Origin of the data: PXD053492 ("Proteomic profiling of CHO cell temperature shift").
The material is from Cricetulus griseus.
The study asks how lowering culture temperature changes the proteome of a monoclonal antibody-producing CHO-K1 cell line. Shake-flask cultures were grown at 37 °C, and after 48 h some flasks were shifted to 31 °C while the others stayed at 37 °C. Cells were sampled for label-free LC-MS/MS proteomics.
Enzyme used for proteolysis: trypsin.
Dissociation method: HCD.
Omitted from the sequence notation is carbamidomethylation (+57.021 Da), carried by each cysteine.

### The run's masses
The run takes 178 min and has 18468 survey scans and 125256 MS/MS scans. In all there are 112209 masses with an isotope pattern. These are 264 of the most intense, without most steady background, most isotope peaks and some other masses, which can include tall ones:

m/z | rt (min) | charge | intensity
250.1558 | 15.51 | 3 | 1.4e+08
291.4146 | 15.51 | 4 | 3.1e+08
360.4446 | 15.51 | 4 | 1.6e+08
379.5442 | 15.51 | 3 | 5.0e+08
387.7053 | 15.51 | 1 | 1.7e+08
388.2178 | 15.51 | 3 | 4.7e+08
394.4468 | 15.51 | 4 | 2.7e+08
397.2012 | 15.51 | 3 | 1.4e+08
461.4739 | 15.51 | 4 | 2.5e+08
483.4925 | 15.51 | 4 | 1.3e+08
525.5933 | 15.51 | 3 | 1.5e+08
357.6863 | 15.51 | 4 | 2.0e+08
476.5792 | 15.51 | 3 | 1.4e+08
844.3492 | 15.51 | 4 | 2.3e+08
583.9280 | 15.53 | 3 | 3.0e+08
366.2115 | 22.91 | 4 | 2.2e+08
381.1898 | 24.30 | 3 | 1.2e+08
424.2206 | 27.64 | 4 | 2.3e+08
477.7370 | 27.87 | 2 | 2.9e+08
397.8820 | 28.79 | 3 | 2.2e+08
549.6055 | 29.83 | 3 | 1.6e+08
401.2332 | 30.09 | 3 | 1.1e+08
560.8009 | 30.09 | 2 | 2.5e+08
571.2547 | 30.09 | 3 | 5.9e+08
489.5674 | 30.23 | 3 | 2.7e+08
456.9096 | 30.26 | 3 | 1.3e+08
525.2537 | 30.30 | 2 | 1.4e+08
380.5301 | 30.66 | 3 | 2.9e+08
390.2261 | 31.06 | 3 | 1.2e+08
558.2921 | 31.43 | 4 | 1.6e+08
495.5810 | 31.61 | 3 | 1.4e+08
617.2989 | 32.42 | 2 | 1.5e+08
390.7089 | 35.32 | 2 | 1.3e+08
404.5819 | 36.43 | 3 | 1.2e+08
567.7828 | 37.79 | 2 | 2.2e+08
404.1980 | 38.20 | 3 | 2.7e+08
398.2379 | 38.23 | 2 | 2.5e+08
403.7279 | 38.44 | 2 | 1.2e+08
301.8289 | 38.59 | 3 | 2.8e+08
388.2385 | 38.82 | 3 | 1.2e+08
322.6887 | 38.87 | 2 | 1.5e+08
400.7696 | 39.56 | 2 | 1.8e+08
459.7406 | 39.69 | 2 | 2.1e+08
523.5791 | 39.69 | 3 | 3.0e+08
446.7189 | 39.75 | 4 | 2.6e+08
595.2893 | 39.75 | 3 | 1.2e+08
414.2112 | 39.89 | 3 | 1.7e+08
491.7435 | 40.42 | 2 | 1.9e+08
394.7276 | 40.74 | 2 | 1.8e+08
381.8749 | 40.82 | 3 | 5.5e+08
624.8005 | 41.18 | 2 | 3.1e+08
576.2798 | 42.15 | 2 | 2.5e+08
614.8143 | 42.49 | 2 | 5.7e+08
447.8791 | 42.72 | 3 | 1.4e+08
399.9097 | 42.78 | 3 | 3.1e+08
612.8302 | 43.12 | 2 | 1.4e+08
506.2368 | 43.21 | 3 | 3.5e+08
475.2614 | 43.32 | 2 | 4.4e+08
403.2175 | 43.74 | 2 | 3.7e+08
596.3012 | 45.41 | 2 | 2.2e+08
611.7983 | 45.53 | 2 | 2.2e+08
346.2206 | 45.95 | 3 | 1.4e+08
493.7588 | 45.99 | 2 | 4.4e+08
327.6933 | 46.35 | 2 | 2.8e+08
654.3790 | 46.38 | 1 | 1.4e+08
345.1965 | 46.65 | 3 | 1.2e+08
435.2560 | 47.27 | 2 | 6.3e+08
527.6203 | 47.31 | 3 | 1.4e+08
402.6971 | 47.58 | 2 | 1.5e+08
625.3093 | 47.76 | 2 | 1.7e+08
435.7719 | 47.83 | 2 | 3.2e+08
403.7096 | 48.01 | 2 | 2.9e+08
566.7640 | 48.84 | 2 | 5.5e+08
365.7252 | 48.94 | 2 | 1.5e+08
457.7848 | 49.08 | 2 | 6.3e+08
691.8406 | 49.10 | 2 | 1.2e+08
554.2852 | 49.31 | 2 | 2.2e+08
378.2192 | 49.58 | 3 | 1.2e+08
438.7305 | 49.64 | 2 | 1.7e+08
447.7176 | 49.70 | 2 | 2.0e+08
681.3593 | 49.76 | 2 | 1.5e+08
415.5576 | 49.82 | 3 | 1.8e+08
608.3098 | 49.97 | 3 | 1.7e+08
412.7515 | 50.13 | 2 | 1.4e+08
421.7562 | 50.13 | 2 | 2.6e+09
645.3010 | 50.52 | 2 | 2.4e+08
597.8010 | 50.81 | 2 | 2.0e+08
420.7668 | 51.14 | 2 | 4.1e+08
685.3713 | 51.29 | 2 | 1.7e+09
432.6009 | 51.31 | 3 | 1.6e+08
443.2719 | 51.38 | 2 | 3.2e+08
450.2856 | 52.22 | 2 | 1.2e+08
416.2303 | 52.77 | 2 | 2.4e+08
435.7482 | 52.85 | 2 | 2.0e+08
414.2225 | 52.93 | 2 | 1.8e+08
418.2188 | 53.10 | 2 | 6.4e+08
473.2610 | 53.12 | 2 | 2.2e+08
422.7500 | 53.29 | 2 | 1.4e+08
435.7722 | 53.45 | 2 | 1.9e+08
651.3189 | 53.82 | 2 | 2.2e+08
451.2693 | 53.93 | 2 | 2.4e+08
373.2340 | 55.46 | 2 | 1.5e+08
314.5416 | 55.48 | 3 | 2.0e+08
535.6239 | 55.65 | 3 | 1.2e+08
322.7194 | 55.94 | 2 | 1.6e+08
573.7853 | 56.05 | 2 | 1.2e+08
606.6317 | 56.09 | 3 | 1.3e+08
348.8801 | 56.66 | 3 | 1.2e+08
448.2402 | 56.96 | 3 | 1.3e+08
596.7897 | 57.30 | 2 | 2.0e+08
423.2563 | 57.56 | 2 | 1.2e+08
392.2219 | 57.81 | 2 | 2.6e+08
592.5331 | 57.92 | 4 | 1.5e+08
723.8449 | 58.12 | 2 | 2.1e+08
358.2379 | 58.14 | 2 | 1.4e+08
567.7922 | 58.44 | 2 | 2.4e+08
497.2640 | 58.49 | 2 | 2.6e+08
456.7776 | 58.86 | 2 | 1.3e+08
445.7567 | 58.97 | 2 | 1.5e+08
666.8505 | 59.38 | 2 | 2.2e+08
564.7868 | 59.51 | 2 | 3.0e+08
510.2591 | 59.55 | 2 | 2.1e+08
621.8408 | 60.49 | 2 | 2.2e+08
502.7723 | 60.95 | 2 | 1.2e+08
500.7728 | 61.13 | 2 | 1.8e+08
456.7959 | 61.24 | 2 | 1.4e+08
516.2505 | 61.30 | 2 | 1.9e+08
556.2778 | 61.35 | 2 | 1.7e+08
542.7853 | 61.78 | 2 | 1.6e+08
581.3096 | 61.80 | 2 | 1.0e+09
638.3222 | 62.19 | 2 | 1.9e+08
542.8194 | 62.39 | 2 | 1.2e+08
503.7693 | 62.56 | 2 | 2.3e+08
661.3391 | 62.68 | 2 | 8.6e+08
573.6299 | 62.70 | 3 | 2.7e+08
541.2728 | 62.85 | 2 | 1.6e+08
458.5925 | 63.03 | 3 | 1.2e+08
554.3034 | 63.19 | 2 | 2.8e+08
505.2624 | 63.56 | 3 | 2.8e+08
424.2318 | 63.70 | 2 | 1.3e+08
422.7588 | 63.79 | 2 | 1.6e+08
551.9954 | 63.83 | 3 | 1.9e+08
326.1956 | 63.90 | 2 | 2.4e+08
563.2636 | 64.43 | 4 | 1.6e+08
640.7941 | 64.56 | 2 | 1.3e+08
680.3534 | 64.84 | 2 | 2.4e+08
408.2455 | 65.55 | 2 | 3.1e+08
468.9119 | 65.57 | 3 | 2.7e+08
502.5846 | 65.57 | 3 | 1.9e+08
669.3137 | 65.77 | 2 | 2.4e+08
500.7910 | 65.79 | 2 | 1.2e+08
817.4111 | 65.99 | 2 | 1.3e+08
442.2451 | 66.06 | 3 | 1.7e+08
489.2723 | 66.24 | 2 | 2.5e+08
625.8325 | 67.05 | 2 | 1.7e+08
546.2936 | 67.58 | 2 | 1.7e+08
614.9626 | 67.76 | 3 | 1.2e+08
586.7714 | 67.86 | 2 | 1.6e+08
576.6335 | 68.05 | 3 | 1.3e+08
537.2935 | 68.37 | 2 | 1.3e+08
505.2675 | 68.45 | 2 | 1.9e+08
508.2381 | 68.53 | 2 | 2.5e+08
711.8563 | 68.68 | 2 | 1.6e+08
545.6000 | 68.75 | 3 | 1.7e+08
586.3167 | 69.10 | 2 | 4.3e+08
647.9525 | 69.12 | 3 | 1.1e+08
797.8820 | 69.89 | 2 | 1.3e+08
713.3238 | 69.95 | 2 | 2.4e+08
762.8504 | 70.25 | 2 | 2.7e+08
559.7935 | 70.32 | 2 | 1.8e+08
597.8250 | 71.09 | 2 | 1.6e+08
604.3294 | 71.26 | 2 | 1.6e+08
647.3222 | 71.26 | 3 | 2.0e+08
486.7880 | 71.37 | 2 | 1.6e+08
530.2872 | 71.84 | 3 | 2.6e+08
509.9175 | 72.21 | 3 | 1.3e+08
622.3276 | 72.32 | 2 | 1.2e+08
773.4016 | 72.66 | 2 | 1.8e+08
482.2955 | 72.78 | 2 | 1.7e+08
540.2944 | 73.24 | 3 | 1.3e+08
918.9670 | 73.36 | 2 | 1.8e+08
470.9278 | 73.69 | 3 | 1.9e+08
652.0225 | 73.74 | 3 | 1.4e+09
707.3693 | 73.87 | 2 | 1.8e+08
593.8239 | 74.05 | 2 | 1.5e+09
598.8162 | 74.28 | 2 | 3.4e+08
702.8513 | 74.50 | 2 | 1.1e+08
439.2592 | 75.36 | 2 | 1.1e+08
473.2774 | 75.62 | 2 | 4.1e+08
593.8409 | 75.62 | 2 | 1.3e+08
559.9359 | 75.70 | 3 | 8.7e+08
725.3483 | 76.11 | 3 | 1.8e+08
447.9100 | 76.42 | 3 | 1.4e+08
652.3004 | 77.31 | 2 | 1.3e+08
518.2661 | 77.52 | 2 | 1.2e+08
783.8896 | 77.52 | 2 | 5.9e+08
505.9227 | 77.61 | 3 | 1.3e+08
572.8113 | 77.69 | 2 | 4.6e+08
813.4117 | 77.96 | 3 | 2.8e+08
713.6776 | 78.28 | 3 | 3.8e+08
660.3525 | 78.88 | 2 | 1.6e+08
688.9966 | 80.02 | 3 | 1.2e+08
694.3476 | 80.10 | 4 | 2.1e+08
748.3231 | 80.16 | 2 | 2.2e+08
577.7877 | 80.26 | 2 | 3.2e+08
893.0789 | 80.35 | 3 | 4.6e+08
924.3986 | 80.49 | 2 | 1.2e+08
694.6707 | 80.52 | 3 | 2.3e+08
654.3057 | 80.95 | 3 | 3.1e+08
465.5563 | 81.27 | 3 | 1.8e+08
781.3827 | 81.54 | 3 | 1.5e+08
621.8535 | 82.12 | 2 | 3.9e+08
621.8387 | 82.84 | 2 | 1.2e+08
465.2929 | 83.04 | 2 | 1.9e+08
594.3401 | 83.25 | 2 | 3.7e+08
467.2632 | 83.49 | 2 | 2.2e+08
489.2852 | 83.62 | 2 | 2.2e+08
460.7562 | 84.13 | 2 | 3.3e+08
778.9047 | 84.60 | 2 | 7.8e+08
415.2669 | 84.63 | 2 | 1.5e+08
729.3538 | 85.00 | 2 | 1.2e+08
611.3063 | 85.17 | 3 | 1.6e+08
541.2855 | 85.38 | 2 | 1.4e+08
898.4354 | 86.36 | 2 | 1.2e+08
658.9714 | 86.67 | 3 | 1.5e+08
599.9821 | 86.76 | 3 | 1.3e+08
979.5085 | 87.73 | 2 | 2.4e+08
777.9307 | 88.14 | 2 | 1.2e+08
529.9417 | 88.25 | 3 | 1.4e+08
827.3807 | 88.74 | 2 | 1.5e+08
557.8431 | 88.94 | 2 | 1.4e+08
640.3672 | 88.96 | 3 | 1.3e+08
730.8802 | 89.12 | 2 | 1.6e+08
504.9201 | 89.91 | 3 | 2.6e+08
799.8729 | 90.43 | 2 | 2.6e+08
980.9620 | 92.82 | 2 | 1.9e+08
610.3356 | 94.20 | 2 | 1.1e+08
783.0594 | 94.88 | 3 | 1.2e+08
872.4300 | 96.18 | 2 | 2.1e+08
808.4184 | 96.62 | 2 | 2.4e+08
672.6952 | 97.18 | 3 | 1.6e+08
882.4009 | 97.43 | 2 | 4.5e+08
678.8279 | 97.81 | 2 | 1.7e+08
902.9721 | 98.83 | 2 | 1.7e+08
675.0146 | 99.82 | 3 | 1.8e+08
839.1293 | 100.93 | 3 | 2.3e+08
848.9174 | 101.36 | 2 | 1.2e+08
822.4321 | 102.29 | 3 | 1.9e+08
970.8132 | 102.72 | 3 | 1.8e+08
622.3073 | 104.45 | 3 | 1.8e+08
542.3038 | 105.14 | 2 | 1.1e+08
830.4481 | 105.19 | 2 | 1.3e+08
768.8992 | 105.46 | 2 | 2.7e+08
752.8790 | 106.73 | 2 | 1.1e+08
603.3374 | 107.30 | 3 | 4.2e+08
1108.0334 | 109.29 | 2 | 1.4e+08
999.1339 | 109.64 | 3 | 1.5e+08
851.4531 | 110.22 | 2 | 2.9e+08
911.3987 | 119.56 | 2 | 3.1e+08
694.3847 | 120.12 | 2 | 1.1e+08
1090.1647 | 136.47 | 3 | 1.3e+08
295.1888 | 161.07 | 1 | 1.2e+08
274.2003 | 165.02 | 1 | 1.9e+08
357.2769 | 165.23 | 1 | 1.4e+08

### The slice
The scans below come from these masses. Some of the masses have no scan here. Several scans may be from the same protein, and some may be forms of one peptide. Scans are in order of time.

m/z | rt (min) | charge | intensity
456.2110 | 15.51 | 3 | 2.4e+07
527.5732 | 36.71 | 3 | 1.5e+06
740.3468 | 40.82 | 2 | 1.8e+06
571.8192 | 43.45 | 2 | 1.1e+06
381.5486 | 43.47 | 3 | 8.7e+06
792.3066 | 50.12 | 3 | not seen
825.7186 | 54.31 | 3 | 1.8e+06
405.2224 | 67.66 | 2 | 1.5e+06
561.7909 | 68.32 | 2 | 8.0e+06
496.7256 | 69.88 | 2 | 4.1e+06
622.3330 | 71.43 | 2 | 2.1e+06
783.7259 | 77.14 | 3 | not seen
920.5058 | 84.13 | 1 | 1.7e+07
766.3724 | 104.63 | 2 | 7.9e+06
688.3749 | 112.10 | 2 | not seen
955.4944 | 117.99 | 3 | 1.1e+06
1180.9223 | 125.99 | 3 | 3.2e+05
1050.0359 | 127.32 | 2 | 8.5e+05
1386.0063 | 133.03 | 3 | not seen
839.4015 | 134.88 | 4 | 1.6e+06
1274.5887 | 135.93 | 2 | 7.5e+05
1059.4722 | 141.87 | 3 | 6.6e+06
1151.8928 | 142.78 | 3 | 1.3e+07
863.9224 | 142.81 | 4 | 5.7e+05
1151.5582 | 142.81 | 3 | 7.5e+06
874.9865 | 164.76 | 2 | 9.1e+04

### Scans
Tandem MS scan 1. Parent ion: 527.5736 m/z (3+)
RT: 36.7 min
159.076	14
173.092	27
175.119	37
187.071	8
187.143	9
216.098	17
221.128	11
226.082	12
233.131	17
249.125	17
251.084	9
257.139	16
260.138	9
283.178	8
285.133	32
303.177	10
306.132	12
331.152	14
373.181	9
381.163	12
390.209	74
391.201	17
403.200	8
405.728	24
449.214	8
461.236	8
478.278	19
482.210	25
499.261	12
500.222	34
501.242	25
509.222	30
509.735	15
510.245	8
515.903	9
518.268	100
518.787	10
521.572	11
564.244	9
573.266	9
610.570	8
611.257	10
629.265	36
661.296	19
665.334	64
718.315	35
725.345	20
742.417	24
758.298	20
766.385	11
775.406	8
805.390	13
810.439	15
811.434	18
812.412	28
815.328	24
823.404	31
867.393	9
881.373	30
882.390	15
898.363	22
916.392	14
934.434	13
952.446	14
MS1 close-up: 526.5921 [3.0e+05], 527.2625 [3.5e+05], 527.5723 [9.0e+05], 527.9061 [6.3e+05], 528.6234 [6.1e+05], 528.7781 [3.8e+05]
Fragment matches: 518.268 (y4); 390.209 (y3); 665.334 (y5); 175.119 (y1); 629.265 (b5); 500.222 (b4); 285.133 (b2); 823.404 (y7); 482.210 (b4-H2O); 501.242 (y4-NH3); 815.328 (b7); 898.363 (b8-H2O); 216.098 (internal NT); 249.125 (internal TF); 257.139 (a2); 952.446 (y8); 159.076 (internal GT); 805.390 (y7-H2O); 934.434 (y8-H2O); 381.163 (b3-H2O); 306.132 (b5-H2O 2+); 221.128 (internal TF-CO); 521.572 (p-H2O 3+); 766.385 (y6); 303.177 (y2); 611.257 (b5-H2O); 373.181 (y3-NH3); 403.200 (y7-H2O 2+); 187.071 (internal EG)
Match: HFNTEEGTFQSQR [99%]
Source protein: WD repeat-containing protein 74 (Wdr74, G3IHN4)

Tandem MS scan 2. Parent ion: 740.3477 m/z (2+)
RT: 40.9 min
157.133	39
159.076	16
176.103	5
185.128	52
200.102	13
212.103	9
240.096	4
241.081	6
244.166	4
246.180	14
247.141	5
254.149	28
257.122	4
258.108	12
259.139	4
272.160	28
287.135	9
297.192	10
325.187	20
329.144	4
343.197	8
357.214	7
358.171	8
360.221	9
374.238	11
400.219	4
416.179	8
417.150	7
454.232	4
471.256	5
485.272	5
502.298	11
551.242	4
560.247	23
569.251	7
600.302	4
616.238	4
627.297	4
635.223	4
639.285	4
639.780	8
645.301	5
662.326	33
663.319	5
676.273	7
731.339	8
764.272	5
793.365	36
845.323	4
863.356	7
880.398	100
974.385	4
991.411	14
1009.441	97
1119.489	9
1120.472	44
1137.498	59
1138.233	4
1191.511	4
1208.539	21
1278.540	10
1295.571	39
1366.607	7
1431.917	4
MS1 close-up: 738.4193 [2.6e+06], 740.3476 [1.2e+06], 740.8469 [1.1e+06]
Fragment matches: 880.398 (y7); 1009.441 (y8); 1137.498 (y9); 185.128 (b2); 1120.472 (y9-NH3); 157.133 (a2); 1295.571 (y11); 793.365 (y6); 662.326 (y5); 254.149 (b3-H2O); 272.160 (b3); 560.247 (y9-H2O 2+); 1208.539 (y10); 325.187 (b4-H2O); 159.076 (internal AS); 246.180 (y2); 200.102 (internal AQ); 258.108 (internal QE); 374.238 (y3); 502.298 (y4); 1278.540 (y11-NH3); 287.135 (internal SAQ); 1119.489 (y9-H2O); 639.780 (y11-NH3 2+); 416.179 (internal SAQE); 343.197 (b4); 358.171 (internal ASAQ); 731.339 (p-H2O 2+); 1366.607 (y12); 417.150 (internal CQQ); 357.214 (y3-NH3); 569.251 (y9 2+); 485.272 (y4-NH3); 645.301 (y5-NH3); 471.256 (b5); 1191.511 (y10-NH3); 639.285 (y11-H2O 2+); 244.166 (a3); 240.096 (internal QE-H2O); 600.302 (b6); 454.232 (b5-NH3); 257.122 (internal QQ); 329.144 (internal AQE)
Match: LASAQESMCQQVK [99%]
Source protein: Huntingtin-interacting protein 1 (Hip1, A0A9J7FYV6)

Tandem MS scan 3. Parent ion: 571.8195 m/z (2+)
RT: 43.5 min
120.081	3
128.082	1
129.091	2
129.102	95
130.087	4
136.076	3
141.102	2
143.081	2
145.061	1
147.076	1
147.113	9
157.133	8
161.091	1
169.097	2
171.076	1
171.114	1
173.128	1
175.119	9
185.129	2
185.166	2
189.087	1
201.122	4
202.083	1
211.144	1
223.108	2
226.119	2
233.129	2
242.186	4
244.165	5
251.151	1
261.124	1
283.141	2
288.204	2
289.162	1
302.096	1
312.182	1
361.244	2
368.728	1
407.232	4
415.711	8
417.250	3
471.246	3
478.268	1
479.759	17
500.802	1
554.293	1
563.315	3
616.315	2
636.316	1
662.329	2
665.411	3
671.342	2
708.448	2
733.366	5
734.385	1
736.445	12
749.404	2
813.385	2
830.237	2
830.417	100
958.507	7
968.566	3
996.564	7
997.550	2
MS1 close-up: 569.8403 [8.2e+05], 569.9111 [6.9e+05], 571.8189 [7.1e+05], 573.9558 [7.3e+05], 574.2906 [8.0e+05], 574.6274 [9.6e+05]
Fragment matches: 830.417 (y7); 479.759 (y8 2+); 175.119 (y1); 157.133 (a2); 415.711 (y7 2+); 958.507 (y8); 733.366 (y6); 242.186 (internal LK); 471.246 (y8-NH3 2+); 563.315 (p-NH3 2+); 417.250 (y3); 662.329 (y5); 185.129 (b2); 141.102 (internal PA-CO); 169.097 (internal PA); 813.385 (y7-NH3); 283.141 (internal PAN)
Match: ALKPANMLER [99%]
Source protein: N-alpha-acetyltransferase 15, NatA auxiliary subunit isoform X2 (Naa15, A0A8C2MAB8)

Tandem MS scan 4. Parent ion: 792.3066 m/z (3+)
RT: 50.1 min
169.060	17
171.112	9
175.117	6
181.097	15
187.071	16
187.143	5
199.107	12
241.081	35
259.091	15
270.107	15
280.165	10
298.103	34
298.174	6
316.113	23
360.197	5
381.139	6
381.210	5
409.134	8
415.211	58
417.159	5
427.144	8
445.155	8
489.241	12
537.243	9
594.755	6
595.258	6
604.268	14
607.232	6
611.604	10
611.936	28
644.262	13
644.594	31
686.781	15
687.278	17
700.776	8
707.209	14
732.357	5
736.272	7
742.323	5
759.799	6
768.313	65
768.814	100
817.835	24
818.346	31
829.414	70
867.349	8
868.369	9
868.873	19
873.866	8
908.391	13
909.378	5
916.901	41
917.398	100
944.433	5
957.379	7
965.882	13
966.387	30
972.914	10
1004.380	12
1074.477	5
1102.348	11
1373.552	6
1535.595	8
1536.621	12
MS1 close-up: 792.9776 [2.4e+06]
Fragment matches: 768.814 (y13-H3PO4 2+ iso1); 829.414 (y7); 768.313 (y13-H3PO4 2+); 415.211 (y7 2+); 916.901 (y16-H3PO4 2+); 241.081 (internal EE-H2O); 298.103 (b3-H2O); 966.387 (y16 2+ iso1); 817.835 (y14-H3PO4 2+); 316.113 (b3); 868.873 (y15-H3PO4 2+ iso1); 687.278 (y17 3+); 169.060 (b2-H2O); 187.071 (b2); 181.097 (internal PT-H2O); 259.091 (internal EE); 686.781 (y12-H3PO4 2+); 604.268 (y5); 965.882 (y16 2+); 489.241 (y4); 199.107 (internal PT); 280.165 (internal PTV-H2O); 868.369 (y15-H3PO4 2+); 537.243 (y9 2+); 171.112 (internal PT-CO); 445.155 (b4); 427.144 (b4-H2O); 1535.595 (y13-H3PO4); 957.379 (y16-NH3 2+); 298.174 (internal PTV); 175.117 (y1); 595.258 (y10 2+ iso1); 594.755 (y10 2+); 944.433 (y8); 360.197 (y3); 742.323 (b7); 417.159 (a4); 732.357 (y6)
Match: EGEEPTVYS[+79.9663]DDEDPKDENAR [98%]
Source protein: Membrane-associated progesterone receptor component 1 (Pgrmc1, A0A3L7H5N7)

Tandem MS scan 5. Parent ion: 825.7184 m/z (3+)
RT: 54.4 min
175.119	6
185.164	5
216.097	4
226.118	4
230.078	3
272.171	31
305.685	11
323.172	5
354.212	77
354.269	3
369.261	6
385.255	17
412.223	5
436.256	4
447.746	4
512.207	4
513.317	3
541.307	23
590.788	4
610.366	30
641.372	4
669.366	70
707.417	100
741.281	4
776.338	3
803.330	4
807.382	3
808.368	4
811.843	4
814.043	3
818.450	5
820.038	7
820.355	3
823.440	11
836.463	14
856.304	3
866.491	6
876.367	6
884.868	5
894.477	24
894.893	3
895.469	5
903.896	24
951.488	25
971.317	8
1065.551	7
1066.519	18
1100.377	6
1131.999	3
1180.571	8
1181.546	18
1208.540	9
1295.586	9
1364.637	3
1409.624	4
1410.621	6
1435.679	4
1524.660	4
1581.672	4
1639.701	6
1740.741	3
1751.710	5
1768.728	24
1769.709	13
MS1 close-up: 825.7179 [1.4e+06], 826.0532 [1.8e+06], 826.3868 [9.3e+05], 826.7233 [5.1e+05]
Fragment matches: 707.417 (y6); 354.212 (y6 2+); 669.366 (b6); 272.171 (y2); 610.366 (y5); 951.488 (b10); 894.477 (b9); 903.896 (y17 2+); 1768.728 (b17); 541.307 (b5); 1181.546 (y10); 1066.519 (y9); 385.255 (y3); 836.463 (y7); 823.440 (b8); 305.685 (y5 2+); 1295.586 (y11); 1180.571 (b12); 820.038 (p-NH3 3+); 1065.551 (b11); 1410.621 (y12); 175.119 (y1); 876.367 (b17-NH3 2+); 369.261 (b3); 1639.701 (b16); 1751.710 (b17-NH3); 412.223 (b8 2+); 818.450 (y7-H2O); 323.172 (internal PPQ); 185.164 (a2); 884.868 (b17 2+); 436.256 (internal PPQL); 1581.672 (y14); 447.746 (b9 2+); 811.843 (b16-NH3 2+); 1409.624 (b14); 641.372 (a6); 1524.660 (b15); 512.207 (internal PGAGND); 226.118 (internal QP); 590.788 (b12 2+); 894.893 (y17-H2O 2+); 820.355 (b16 2+); 1740.741 (a17); 513.317 (y4); 230.078 (internal ND); 1131.999 (y21 2+)
Match: IVRGDQPGAGNDNDDDEPPQLPR [99%]
Source protein: Membrane-associated progesterone receptor component 1 (Pgrmc1, A0A3L7H5N7)

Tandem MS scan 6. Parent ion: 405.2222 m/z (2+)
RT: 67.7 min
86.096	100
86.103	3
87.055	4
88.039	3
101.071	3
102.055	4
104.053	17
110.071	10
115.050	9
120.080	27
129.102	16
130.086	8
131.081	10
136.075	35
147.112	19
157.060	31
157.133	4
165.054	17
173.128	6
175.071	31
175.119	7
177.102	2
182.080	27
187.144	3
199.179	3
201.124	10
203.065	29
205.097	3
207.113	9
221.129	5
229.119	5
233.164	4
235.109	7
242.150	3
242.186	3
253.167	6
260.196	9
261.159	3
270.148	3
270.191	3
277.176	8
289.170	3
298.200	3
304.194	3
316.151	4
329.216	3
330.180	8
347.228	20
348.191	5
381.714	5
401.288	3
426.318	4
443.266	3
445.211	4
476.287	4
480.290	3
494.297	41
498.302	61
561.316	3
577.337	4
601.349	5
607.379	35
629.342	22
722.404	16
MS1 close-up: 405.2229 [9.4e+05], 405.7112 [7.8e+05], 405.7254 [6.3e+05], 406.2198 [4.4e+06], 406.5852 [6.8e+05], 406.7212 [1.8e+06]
Fragment matches: 86.096 (immonium L/I); 494.297 (y4); 607.379 (y5); 175.071 (a2); 203.065 (b2); 120.080 (immonium F); 347.228 (y3); 147.112 (y1); 722.404 (y6); 129.102 (y1-H2O); 201.124 (internal SI); 260.196 (y2); 207.113 (internal FS-CO); 330.180 (internal IFS-H2O); 130.086 (y1-NH3); 235.109 (internal FS); 173.128 (internal SI-CO); 348.191 (internal IFS); 229.119 (internal DI); 476.287 (y4-H2O); 233.164 (internal IF-CO); 316.151 (b3); 445.211 (b4-H2O); 261.159 (internal IF); 88.039 (immonium D); 304.194 (y5 2+); 329.216 (y3-H2O); 242.186 (y2-H2O)
Match: SDIFSIK [99%]
Source protein: Complement component 1 Q subcomponent-binding protein, mitochondrial (C1qbp, A0A3L7GNH2)

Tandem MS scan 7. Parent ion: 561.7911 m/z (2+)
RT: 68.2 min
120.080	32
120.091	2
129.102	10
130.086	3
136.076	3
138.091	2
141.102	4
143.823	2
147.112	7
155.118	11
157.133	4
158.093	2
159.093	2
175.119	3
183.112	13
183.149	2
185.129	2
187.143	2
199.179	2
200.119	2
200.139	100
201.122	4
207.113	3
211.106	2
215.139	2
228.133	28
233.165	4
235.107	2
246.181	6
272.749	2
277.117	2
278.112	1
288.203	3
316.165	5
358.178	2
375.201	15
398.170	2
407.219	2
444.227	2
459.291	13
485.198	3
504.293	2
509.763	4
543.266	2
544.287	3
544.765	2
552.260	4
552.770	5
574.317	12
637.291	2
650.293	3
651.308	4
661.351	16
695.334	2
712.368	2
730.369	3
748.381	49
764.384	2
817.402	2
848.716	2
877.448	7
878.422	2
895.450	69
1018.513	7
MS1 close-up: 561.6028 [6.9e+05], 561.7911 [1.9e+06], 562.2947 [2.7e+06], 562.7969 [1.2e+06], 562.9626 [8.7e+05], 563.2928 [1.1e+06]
Fragment matches: 200.139 (a2); 895.450 (y9); 748.381 (y8); 120.080 (immonium F); 228.133 (b2); 661.351 (y7); 375.201 (b3); 459.291 (y5); 574.317 (y6); 129.102 (y1-H2O); 147.112 (y1); 246.181 (y2); 730.369 (y8-H2O); 130.086 (y1-NH3); 207.113 (internal FS-CO); 358.178 (b3-NH3); 211.106 (b2-NH3); 235.107 (internal FS); 878.422 (y9-NH3); 444.227 (b4-H2O)
Match: NLFSSN[+0.9840]GGVVK [99%]
Source protein: Polypyrimidine tract-binding protein 1 (LOC113838085, A0A8C2LBW3)

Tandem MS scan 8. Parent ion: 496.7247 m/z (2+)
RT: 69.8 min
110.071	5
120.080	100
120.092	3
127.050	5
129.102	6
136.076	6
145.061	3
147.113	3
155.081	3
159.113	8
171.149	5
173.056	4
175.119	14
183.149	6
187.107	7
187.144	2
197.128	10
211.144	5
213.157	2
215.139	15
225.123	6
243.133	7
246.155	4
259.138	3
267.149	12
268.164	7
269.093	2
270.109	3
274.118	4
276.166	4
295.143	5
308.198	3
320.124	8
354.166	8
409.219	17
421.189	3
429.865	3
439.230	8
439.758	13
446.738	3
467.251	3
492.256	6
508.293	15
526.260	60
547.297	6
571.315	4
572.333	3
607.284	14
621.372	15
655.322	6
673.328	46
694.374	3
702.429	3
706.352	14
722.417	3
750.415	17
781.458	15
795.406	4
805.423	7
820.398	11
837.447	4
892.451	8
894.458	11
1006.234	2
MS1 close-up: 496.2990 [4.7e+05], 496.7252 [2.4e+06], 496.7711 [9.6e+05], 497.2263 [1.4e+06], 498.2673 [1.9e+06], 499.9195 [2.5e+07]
Fragment matches: 120.080 (immonium F); 526.260 (y4); 673.328 (y5); 175.119 (y1); 267.149 (internal FF-CO); 820.398 (y6); 439.230 (y3); 320.124 (b3); 136.076 (immonium Y); 655.322 (y5-H2O); 295.143 (internal FF); 173.056 (b2); 276.166 (y2); 145.061 (a2); 259.138 (y2-NH3)
Match: GDFFSYTR [99%]
Source protein: aldehyde dehydrogenase (NAD(+)) (H671_4g11405, A0A061IA65)

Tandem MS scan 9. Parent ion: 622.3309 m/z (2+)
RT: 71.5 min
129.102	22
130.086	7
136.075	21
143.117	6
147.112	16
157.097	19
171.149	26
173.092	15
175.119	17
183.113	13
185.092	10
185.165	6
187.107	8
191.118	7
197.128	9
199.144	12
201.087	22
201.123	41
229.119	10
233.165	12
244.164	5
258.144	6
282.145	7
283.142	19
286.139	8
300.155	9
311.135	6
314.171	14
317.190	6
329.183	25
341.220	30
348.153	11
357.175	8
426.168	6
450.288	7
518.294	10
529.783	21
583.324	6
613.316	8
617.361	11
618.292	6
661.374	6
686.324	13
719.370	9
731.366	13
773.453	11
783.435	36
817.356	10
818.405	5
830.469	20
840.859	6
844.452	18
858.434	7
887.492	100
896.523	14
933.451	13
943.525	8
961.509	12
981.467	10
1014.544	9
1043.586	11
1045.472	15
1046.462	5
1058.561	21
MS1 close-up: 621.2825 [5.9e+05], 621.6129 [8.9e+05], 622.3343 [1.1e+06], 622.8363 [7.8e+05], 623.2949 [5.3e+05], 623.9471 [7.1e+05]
Fragment matches: 783.435 (y7); 341.220 (y3); 201.087 (b2); 129.102 (y1-H2O); 147.112 (y1); 173.092 (a2); 896.523 (y8); 1043.586 (y9); 348.153 (b3); 130.086 (y1-NH3); 583.324 (y5); 244.164 (y2)
Match: AEFLSLNQPPK [90%]
Source protein: Inactive phospholipid phosphatase 7 (Plpp7, G3IDJ5)

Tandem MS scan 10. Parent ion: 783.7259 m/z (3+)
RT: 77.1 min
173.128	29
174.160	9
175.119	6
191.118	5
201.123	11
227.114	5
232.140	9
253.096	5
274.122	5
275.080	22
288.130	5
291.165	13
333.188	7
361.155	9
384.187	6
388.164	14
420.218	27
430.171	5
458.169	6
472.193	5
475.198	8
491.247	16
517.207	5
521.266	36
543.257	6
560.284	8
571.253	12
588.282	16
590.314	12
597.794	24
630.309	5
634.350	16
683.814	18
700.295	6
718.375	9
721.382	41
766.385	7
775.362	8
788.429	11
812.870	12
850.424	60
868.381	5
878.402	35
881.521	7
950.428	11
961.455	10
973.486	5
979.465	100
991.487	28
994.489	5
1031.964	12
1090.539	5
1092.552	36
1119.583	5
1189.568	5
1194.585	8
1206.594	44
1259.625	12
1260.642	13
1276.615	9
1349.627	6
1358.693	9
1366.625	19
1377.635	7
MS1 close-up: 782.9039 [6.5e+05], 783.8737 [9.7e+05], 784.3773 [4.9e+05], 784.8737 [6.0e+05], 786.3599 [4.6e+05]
Fragment matches: 878.402 (y8); 991.487 (y9); 491.247 (y5); 291.165 (y3); 1259.625 (b12); 590.314 (y6); 788.429 (b7); 1358.693 (b13); 718.375 (y7); 1276.615 (y12); 630.309 (b12 2+)
Match: KTFPTVNPSTGEVICQVAEGSK [90%]
Source protein: aldehyde dehydrogenase (NAD(+)) (H671_4g11405, A0A061IA65)
Apparently also in the isolation window: SLCNLEESITSTGR/2 at m/z 783.87, with 175.119 (y1); 201.123 (b2); 232.140 (y2); 333.188 (y3); 361.155 (b3); 420.218 (y4); 475.198 (b4); 521.266 (y5); 588.282 (b5); 634.350 (y6); 721.382 (y7); 850.424 (y8); 979.465 (y9); 1092.552 (y10); 1206.594 (y11); 1366.625 (y12)

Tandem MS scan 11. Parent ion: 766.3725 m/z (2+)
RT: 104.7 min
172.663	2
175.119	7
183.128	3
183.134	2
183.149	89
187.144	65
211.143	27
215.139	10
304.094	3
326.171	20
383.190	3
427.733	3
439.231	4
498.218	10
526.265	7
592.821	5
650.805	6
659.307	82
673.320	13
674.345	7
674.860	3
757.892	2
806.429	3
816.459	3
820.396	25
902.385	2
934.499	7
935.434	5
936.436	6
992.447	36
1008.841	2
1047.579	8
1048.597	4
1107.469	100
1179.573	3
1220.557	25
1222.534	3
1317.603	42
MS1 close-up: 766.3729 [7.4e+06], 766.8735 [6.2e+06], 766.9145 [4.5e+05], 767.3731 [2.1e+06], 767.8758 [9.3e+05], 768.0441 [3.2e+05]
Relative to scan 8, this peptide measures about 539.30 Da heavier. Recurring here: scan 8's y1, y3, y4, y5 and y6.
Fragment matches: 1107.469 (y9); 183.149 (internal IP-CO); 659.307 (y11 2+); 187.144 (a2); 1317.603 (y11); 992.447 (y8); 211.143 (internal IP); 1220.557 (y10); 820.396 (y6); 326.171 (internal PID); 673.320 (y5); 215.139 (b2); 498.218 (internal PIDGD); 526.265 (y4); 175.119 (y1); 650.805 (y11-NH3 2+); 936.436 (y7 iso1); 935.434 (y7); 439.231 (y3); 383.190 (internal PIDG)
Match: TIPIDGDFFSYTR [99%]
Source protein: aldehyde dehydrogenase (NAD(+)) (H671_4g11405, A0A061IA65)

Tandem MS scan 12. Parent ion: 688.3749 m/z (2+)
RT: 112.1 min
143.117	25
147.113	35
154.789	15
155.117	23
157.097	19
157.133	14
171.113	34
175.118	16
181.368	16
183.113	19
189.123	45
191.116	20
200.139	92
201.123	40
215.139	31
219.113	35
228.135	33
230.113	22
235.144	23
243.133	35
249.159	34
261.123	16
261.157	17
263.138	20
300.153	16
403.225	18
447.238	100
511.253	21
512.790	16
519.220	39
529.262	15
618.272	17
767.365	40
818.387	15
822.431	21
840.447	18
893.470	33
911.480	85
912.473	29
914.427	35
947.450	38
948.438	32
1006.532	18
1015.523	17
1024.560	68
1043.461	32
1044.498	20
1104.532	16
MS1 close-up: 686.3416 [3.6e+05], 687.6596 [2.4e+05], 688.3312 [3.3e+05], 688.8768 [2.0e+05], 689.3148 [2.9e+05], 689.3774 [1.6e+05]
Fragment matches: 911.480 (b9); 1024.560 (b10); 189.123 (y2); 171.113 (b2); 893.470 (b9-H2O); 143.117 (a2); 511.253 (b5-H2O); 822.431 (b8-H2O); 840.447 (b8); 300.153 (b3); 529.262 (b5)
Match: VAEQTPLTALYVA [99%]
Source protein: aldehyde dehydrogenase (NAD(+)) (H671_4g11405, A0A061IA65)

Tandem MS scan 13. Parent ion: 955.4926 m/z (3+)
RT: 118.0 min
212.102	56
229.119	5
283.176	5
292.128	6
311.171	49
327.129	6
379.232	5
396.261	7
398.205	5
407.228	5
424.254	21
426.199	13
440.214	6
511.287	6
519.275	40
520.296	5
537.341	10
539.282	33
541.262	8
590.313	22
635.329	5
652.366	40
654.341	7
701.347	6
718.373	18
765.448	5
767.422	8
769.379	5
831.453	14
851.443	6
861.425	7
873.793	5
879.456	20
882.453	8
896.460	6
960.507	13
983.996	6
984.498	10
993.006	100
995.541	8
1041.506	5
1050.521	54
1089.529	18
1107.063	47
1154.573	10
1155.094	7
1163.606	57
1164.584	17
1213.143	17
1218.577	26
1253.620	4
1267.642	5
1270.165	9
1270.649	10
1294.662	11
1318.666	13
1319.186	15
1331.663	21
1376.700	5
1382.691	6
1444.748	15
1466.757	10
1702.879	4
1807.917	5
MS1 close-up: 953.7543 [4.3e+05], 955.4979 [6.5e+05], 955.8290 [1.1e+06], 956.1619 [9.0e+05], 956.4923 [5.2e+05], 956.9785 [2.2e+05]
Fragment matches: 993.006 (y18 2+); 1163.606 (b11); 212.102 (internal PN); 1050.521 (y19 2+); 311.171 (internal PNV); 1107.063 (y20 2+); 652.366 (b6); 519.275 (y5); 539.282 (b5); 1218.577 (y11); 590.313 (y6); 1331.663 (y12); 424.254 (internal PNVL); 879.456 (b16-H2O 2+); 1089.529 (y10); 718.373 (y7); 1213.143 (y22 2+); 1164.584 (b21-H2O 2+); 1444.748 (y13); 831.453 (y8); 960.507 (y9); 1318.666 (y24 2+); 426.199 (internal DPNV); 984.498 (y18-NH3 2+); 537.341 (internal PNVLL); 1270.165 (y23 2+); 541.262 (internal PADEK); 767.422 (b14 2+); 654.341 (internal PADEKL); 1155.094 (y21-NH3 2+); 851.443 (y15 2+); 511.287 (a5); 701.347 (y7-NH3); 440.214 (b4); 327.129 (internal DPN); 983.996 (y18-H2O 2+); 229.119 (b2); 765.448 (b7); 407.228 (y8-H2O 2+); 635.329 (b6-NH3); 1041.506 (y19-H2O 2+); 398.205 (internal QAPT)
Match: IDPNVLLDPADEKLLEEEIQAPTSSK [99%]
Source protein: RNA polymerase II-associated factor 1 homolog (I79_010774, G3HJD2)

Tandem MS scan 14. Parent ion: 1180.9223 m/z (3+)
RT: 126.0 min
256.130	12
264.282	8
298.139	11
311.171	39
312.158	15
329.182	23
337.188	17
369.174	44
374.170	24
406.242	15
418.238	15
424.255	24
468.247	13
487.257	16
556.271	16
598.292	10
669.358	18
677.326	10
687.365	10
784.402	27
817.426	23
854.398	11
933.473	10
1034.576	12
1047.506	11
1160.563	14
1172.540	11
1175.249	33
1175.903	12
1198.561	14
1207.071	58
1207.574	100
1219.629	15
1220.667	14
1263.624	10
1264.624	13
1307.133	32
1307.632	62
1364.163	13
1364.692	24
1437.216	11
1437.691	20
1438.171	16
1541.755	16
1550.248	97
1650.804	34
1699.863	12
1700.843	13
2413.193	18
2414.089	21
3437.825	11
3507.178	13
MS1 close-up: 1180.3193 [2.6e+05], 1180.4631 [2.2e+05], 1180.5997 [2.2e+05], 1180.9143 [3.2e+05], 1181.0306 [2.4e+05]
Fragment matches: 1207.574 (y21 2+ iso1); 1550.248 (y27 2+); 1307.632 (y23 2+ iso1); 1207.071 (y21 2+); 311.171 (b3-H2O); 1175.249 (p-NH3 3+); 1307.133 (y23 2+); 374.170 (internal PEF); 424.255 (b4-H2O); 329.182 (b3); 817.426 (y6); 487.257 (internal LPEF); 1541.755 (y27-NH3 2+); 312.158 (b3-NH3); 418.238 (y3); 1160.563 (y9); 1198.561 (y21-NH3 2+); 1437.216 (y25 2+); 1263.624 (y22 2+)
Match: QLSLPEFISLPVGTVENQQGQDIDDNWVKDR [90%]
Source protein: 45 kDa calcium-binding protein (H671_2g6108, A0A061IKQ5)

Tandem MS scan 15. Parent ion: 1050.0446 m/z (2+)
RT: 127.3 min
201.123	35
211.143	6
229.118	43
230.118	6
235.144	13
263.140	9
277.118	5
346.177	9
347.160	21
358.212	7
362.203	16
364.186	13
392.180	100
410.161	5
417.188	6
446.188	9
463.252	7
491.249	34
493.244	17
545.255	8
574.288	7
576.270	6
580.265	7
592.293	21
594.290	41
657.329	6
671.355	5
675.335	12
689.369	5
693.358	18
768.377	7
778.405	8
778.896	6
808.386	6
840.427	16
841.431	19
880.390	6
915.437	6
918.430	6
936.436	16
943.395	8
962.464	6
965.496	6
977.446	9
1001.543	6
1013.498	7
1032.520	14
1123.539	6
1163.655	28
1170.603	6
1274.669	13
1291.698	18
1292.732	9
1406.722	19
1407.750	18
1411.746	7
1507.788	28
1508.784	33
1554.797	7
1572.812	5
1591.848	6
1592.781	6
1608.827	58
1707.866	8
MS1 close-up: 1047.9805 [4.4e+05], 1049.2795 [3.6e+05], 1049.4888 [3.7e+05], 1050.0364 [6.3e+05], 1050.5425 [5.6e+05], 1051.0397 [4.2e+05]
Fragment matches: 392.180 (b3); 1608.827 (y14); 229.118 (b2); 594.290 (y5); 201.123 (a2); 491.249 (b4); 1508.784 (y13 iso1); 1507.788 (y13); 1163.655 (y10); 592.293 (b5); 1406.722 (b12); 1291.698 (y11); 493.244 (y4); 362.203 (y3); 840.427 (y7); 936.436 (b8); 235.144 (internal YV-CO); 1274.669 (y11-NH3); 364.186 (a3); 675.335 (b6-H2O); 446.188 (internal TTDQ); 263.140 (internal YV); 358.212 (internal PIF); 463.252 (a4); 574.288 (b5-H2O); 576.270 (y5-H2O); 918.430 (b8-H2O); 211.143 (internal IP); 689.369 (internal PIFVTM)
Match: DIYVTTDQIPIFVTMSQK [90%]
Source protein: Transmembrane glycoprotein NMB (Gpnmb, A0A9J7GFP8)

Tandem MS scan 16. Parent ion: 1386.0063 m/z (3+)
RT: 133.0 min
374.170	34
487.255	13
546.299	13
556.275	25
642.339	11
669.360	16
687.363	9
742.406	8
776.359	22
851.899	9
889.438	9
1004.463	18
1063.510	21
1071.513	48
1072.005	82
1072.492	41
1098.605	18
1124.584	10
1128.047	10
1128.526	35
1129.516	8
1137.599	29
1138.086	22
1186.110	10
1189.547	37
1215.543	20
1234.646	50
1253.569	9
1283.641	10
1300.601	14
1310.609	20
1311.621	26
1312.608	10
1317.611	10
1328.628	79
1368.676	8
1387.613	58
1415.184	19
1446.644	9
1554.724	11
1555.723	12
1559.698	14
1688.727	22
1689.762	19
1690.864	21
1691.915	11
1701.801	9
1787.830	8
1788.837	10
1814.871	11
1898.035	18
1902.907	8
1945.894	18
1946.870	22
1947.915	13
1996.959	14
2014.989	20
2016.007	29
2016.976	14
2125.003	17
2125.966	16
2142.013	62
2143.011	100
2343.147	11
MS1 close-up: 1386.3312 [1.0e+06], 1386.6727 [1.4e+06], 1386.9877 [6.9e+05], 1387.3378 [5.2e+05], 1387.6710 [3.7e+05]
Fragment matches: 2143.011 (y19 iso1); 1072.005 (y19 2+ iso1); 1328.628 (b12); 2142.013 (y19); 1234.646 (b23 2+); 1071.513 (y19 2+); 1189.547 (y10); 1128.526 (b10); 374.170 (internal PEF); 2016.007 (b18 iso1); 1311.621 (b12-NH3); 1688.727 (y14); 776.359 (y6); 1690.864 (y30-NH3 2+); 1215.543 (b11); 1310.609 (b12-H2O); 2014.989 (b18); 1945.894 (y17); 1004.463 (y8); 2125.003 (y19-NH3); 1559.698 (y13); 1996.959 (b18-H2O); 1300.601 (y11-NH3); 487.255 (internal LPEF); 546.299 (y4); 1555.723 (b14 iso1); 1814.871 (b16); 1554.724 (b14); 1788.837 (y15 iso1); 1128.047 (y20 2+); 1317.611 (y11); 1701.801 (b15); 889.438 (y7); 1787.830 (y15)
Match: DLDQDGDKQLSLPEFISLPVGTVENQQGQDIDDNWVK [99%]
Source protein: 45 kDa calcium-binding protein (H671_2g6108, A0A061IKQ5)

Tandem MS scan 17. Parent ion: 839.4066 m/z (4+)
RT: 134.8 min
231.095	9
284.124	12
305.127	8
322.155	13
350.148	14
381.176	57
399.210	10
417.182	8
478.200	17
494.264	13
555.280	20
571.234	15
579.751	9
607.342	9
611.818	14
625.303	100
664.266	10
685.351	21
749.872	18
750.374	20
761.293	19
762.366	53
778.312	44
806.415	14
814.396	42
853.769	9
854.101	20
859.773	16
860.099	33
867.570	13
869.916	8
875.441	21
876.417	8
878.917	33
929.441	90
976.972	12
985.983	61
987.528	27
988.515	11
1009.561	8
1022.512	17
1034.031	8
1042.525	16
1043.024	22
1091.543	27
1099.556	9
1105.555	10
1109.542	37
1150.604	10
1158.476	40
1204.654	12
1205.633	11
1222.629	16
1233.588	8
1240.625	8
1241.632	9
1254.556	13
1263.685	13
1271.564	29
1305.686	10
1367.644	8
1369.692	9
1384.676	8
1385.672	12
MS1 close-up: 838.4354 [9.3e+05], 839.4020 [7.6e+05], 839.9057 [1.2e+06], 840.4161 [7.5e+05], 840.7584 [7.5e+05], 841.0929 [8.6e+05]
Fragment matches: 625.303 (y5); 929.441 (y15 2+); 985.983 (y16 2+); 381.176 (internal PPAD); 762.366 (y6); 778.312 (b6); 814.396 (y13 2+); 1158.476 (b10); 1109.542 (y9); 878.917 (y14 2+); 1271.564 (b11); 1091.543 (y9-H2O); 1043.024 (y17 2+ iso1); 875.441 (y7); 685.351 (y11 2+); 750.374 (y12 2+ iso1); 555.280 (y9 2+); 761.293 (b6-NH3); 749.872 (y12 2+); 478.200 (b3); 1022.512 (y8); 859.773 (y22 3+); 1222.629 (y10); 1042.525 (y17 2+); 611.818 (y10 2+); 350.148 (b2); 322.155 (a2); 1254.556 (b11-NH3); 976.972 (y16-H2O 2+); 284.124 (internal PAD); 664.266 (b5); 399.210 (y3); 607.342 (internal PPADLL); 231.095 (internal TE); 1369.692 (y11); 869.916 (y14-H2O 2+); 1240.625 (y21 2+)
Match: WYQADNPPADLLLTEEEFLSFLHPEHSR [99%]
Source protein: 45 kDa calcium-binding protein (H671_2g6108, A0A061IKQ5)

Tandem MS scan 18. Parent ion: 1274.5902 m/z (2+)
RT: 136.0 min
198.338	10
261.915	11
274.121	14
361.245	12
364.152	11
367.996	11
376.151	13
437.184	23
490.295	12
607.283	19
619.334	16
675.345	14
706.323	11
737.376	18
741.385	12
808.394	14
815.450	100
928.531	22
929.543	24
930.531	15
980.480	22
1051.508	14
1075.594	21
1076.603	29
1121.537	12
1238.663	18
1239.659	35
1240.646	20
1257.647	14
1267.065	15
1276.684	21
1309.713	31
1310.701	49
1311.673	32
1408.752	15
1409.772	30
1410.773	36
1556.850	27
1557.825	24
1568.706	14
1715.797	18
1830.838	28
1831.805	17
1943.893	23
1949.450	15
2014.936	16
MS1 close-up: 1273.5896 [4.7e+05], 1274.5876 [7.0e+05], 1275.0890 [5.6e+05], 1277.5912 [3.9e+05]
Fragment matches: none
Match: no confident match

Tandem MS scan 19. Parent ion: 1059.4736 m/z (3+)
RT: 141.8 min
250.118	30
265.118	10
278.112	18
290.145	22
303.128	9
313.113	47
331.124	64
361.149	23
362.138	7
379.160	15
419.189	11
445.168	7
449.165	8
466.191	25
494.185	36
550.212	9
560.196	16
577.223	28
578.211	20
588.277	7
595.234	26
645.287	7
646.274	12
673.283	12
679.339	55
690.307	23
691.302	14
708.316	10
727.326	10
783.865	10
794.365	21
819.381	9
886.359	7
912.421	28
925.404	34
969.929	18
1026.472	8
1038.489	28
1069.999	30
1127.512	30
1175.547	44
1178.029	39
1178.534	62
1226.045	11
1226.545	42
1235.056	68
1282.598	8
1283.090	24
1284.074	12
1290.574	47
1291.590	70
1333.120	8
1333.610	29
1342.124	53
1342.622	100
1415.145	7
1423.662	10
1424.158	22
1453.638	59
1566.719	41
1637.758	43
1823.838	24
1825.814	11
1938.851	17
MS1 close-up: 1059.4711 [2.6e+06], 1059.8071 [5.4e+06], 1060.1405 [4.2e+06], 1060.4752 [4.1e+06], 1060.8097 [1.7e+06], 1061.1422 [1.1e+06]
Fragment matches: 1342.622 (y22 2+ iso1); 1291.590 (y21 2+); 1235.056 (y20 2+); 331.124 (b3); 1178.534 (y19 2+ iso1); 1453.638 (y11); 679.339 (y5); 1342.124 (y22 2+); 313.113 (b3-H2O); 1290.574 (y10); 1175.547 (y9); 1637.758 (y13); 1226.545 (y20-NH3 2+); 1566.719 (y12); 1178.029 (y19 2+); 494.185 (b4); 925.404 (y7); 250.118 (internal NY-CO); 1069.999 (y17 2+); 1127.512 (y18 2+); 1333.610 (y22-NH3 2+); 577.223 (b5-H2O); 1038.489 (y8); 912.421 (y14 2+); 595.234 (b5); 466.191 (a4); 1283.090 (y21-NH3 2+); 1823.838 (y14); 361.149 (internal TNY-H2O); 690.307 (b6-H2O); 290.145 (y2); 794.365 (y6); 578.211 (b5-NH3); 969.929 (y15 2+); 278.112 (internal NY); 1938.851 (y15); 379.160 (internal TNY); 419.189 (y3); 1226.045 (y20-H2O 2+); 783.865 (y12 2+); 708.316 (b6); 727.326 (y11 2+); 265.118 (internal YT); 819.381 (y13 2+); 303.128 (a3); 1282.598 (y21-H2O 2+); 1026.472 (y16 2+); 1333.120 (y22-H2O 2+); 1415.145 (y23-NH3 2+); 588.277 (y9 2+)
Match: DTNYTLNTDSLDWALYDHLMDFLEDR [99%]
Source protein: Complement component 1 Q subcomponent-binding protein, mitochondrial (C1qbp, A0A3L7GNH2)

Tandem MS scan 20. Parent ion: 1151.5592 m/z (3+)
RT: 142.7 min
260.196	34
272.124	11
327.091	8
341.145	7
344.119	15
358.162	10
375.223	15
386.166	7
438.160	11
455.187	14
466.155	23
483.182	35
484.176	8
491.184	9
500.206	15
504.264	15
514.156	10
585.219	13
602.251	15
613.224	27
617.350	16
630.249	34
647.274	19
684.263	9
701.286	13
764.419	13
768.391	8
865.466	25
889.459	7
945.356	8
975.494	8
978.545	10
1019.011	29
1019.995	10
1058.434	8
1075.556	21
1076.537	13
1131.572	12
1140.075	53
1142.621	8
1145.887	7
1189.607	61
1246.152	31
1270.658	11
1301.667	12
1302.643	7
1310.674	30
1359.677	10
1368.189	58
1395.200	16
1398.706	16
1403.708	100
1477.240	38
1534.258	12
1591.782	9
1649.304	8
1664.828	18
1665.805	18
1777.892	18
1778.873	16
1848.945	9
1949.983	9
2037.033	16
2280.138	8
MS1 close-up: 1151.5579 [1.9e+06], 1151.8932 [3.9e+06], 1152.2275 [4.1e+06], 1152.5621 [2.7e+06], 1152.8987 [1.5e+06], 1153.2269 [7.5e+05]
Fragment matches: 1403.708 (y24 2+); 1189.607 (y20 2+); 1368.189 (y23 2+); 1140.075 (y19 2+); 1477.240 (y25 2+); 483.182 (b5-NH3); 260.196 (y2); 630.249 (b6-NH3); 1246.152 (y21 2+); 1310.674 (y22 2+); 1019.011 (y17 2+); 865.466 (y7); 1075.556 (y18 2+); 647.274 (b6); 1777.892 (y14); 1664.828 (y13); 1398.706 (y11); 2037.033 (y17); 1395.200 (y24-NH3 2+); 617.350 (y5); 504.264 (y4); 500.206 (b5); 344.119 (internal DNN); 375.223 (y3); 764.419 (y6); 701.286 (b7-NH3); 1301.667 (y22-H2O 2+); 1131.572 (y19-NH3 2+); 1534.258 (y26 2+); 1270.658 (y10); 272.124 (b3); 978.545 (y8); 358.162 (internal DEL); 1359.677 (y23-NH3 2+); 1848.945 (y15); 1949.983 (y16); 768.391 (y12 2+); 975.494 (y16 2+); 945.356 (b9-NH3); 1058.434 (b10-NH3); 1145.887 (p-NH3 3+); 889.459 (y14 2+); 386.166 (b4)
Match: GVDNNFADELVELSTALEHQEYITFLEDLK [99%]
Source protein: Complement component 1 Q subcomponent-binding protein, mitochondrial (C1qbp, A0A3L7GNH2)

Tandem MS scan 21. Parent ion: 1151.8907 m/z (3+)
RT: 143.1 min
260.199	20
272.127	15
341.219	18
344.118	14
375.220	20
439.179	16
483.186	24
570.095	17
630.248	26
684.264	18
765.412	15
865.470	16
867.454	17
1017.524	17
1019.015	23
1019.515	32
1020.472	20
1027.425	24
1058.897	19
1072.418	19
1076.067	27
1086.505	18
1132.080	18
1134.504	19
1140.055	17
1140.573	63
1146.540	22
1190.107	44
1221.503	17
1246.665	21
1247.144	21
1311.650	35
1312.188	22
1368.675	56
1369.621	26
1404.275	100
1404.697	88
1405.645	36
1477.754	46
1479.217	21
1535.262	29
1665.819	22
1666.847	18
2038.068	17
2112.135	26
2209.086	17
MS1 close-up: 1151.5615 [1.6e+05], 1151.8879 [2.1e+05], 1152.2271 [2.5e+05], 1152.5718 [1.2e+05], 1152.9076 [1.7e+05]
Compared with scan 20, this peptide measures about 0.99 Da heavier. Recurring here: scan 20's b3, y2, y3 and y7. Moved by the same mass, divided by the ion's charge: scan 20's y13 to 1665.819, y17 2+ to 1019.515, y18 2+ to 1076.067, y19 2+ to 1140.573, y20 2+ to 1190.107.
Fragment matches: 1140.573 (y19 2+); 1368.675 (y23 2+); 1477.754 (y25 2+); 1190.107 (y20 2+); 1019.515 (y17 2+); 1076.067 (y18 2+); 630.248 (b6-NH3); 483.186 (b5-NH3); 1665.819 (y13); 1246.665 (y21 2+); 260.199 (y2); 375.220 (y3); 1132.080 (y19-NH3 2+); 865.470 (y7); 272.127 (b3)
Match: GVDNNFADELVELSTALEHQ[+0.9840]EYITFLEDLK [80%]; or other [20%]
Source protein: Complement component 1 Q subcomponent-binding protein, mitochondrial (C1qbp, A0A3L7GNH2), if the peptide is right

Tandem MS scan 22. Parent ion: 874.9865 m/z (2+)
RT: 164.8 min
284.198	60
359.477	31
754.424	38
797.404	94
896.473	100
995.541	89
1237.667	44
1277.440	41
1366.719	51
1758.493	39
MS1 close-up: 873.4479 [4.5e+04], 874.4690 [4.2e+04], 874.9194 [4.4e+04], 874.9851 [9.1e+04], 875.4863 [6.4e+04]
Fragment matches: 896.473 (y8); 797.404 (y7); 995.541 (y9); 284.198 (b3); 1366.719 (y12); 1237.667 (y11)
Match: VAIVEELVVGYETSLK [90%]
Source protein: N-alpha-acetyltransferase 15, NatA auxiliary subunit isoform X2 (Naa15, A0A8C2MAB8)

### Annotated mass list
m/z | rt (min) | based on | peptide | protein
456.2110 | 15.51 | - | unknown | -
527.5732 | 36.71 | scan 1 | HFNTEEGTFQSQR | Wdr74
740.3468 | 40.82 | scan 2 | LASAQESMCQQVK | Hip1
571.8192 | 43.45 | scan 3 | ALKPANMLER | Naa15
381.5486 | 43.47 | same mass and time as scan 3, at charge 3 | ALKPANMLER | Naa15
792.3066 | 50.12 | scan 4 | EGEEPTVYS[+79.9663]DDEDPKDENAR | Pgrmc1
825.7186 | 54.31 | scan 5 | IVRGDQPGAGNDNDDDEPPQLPR | Pgrmc1
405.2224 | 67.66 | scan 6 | SDIFSIK | C1qbp
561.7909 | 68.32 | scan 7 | NLFSSN[+0.9840]GGVVK | Polypyrimidine tract-binding protein 1 (A0A8C2LBW3)
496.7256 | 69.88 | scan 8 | GDFFSYTR | aldehyde dehydrogenase (NAD(+)) (A0A061IA65)
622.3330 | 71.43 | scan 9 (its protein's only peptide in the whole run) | AEFLSLNQPPK | Plpp7 (rests on one peptide)
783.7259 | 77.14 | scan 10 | KTFPTVNPSTGEVICQVAEGSK | aldehyde dehydrogenase (NAD(+)) (A0A061IA65)
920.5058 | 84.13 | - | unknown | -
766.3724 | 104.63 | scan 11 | TIPIDGDFFSYTR | aldehyde dehydrogenase (NAD(+)) (A0A061IA65)
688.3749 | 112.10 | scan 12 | VAEQTPLTALYVA | aldehyde dehydrogenase (NAD(+)) (A0A061IA65)
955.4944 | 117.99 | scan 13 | IDPNVLLDPADEKLLEEEIQAPTSSK | RNA polymerase II-associated factor 1 homolog (G3HJD2)
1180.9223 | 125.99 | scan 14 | QLSLPEFISLPVGTVENQQGQDIDDNWVKDR | 45 kDa calcium-binding protein (A0A061IKQ5)
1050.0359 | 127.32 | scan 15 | DIYVTTDQIPIFVTMSQK | Gpnmb
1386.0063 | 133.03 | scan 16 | DLDQDGDKQLSLPEFISLPVGTVENQQGQDIDDNWVK | 45 kDa calcium-binding protein (A0A061IKQ5)
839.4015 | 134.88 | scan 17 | WYQADNPPADLLLTEEEFLSFLHPEHSR | 45 kDa calcium-binding protein (A0A061IKQ5)
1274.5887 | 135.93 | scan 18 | unknown | -
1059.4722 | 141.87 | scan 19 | DTNYTLNTDSLDWALYDHLMDFLEDR | C1qbp
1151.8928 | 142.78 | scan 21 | GVDNNFADELVELSTALEHQ[+0.9840]EYITFLEDLK (uncertain) | C1qbp, if the peptide is right
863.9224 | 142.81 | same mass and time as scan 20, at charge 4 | GVDNNFADELVELSTALEHQEYITFLEDLK | C1qbp
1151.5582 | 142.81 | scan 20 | GVDNNFADELVELSTALEHQEYITFLEDLK | C1qbp
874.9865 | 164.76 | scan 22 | VAIVEELVVGYETSLK | Naa15

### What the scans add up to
- Scans 3 and 22: 2 peptides of N-alpha-acetyltransferase 15, NatA auxiliary subunit isoform X2 (Naa15, A0A8C2MAB8). These scans cover residues 267-276 and 339-354 of its 865 residues.
- Scans 4 and 5: 2 peptides of Membrane-associated progesterone receptor component 1 (Pgrmc1, A0A3L7H5N7). These scans cover residues 45-67 and 173-192 of its 195 residues.
- Scans 6, 19 and 20: 3 peptides of Complement component 1 Q subcomponent-binding protein, mitochondrial (C1qbp, A0A3L7GNH2). These scans cover residues 197-203 and 217-272 of its 278 residues. Scan 21 may belong here too.
- Scans 8, 10, 11 and 12: 4 peptides of aldehyde dehydrogenase (NAD(+)) (H671_4g11405, A0A061IA65). These scans cover residues 1001-1022, 1109-1121 and 1159-1171 of its 2661 residues.
- Scans 14, 16 and 17: 3 peptides of 45 kDa calcium-binding protein (H671_2g6108, A0A061IKQ5). These scans cover residues 236-263 and 276-314 of its 394 residues.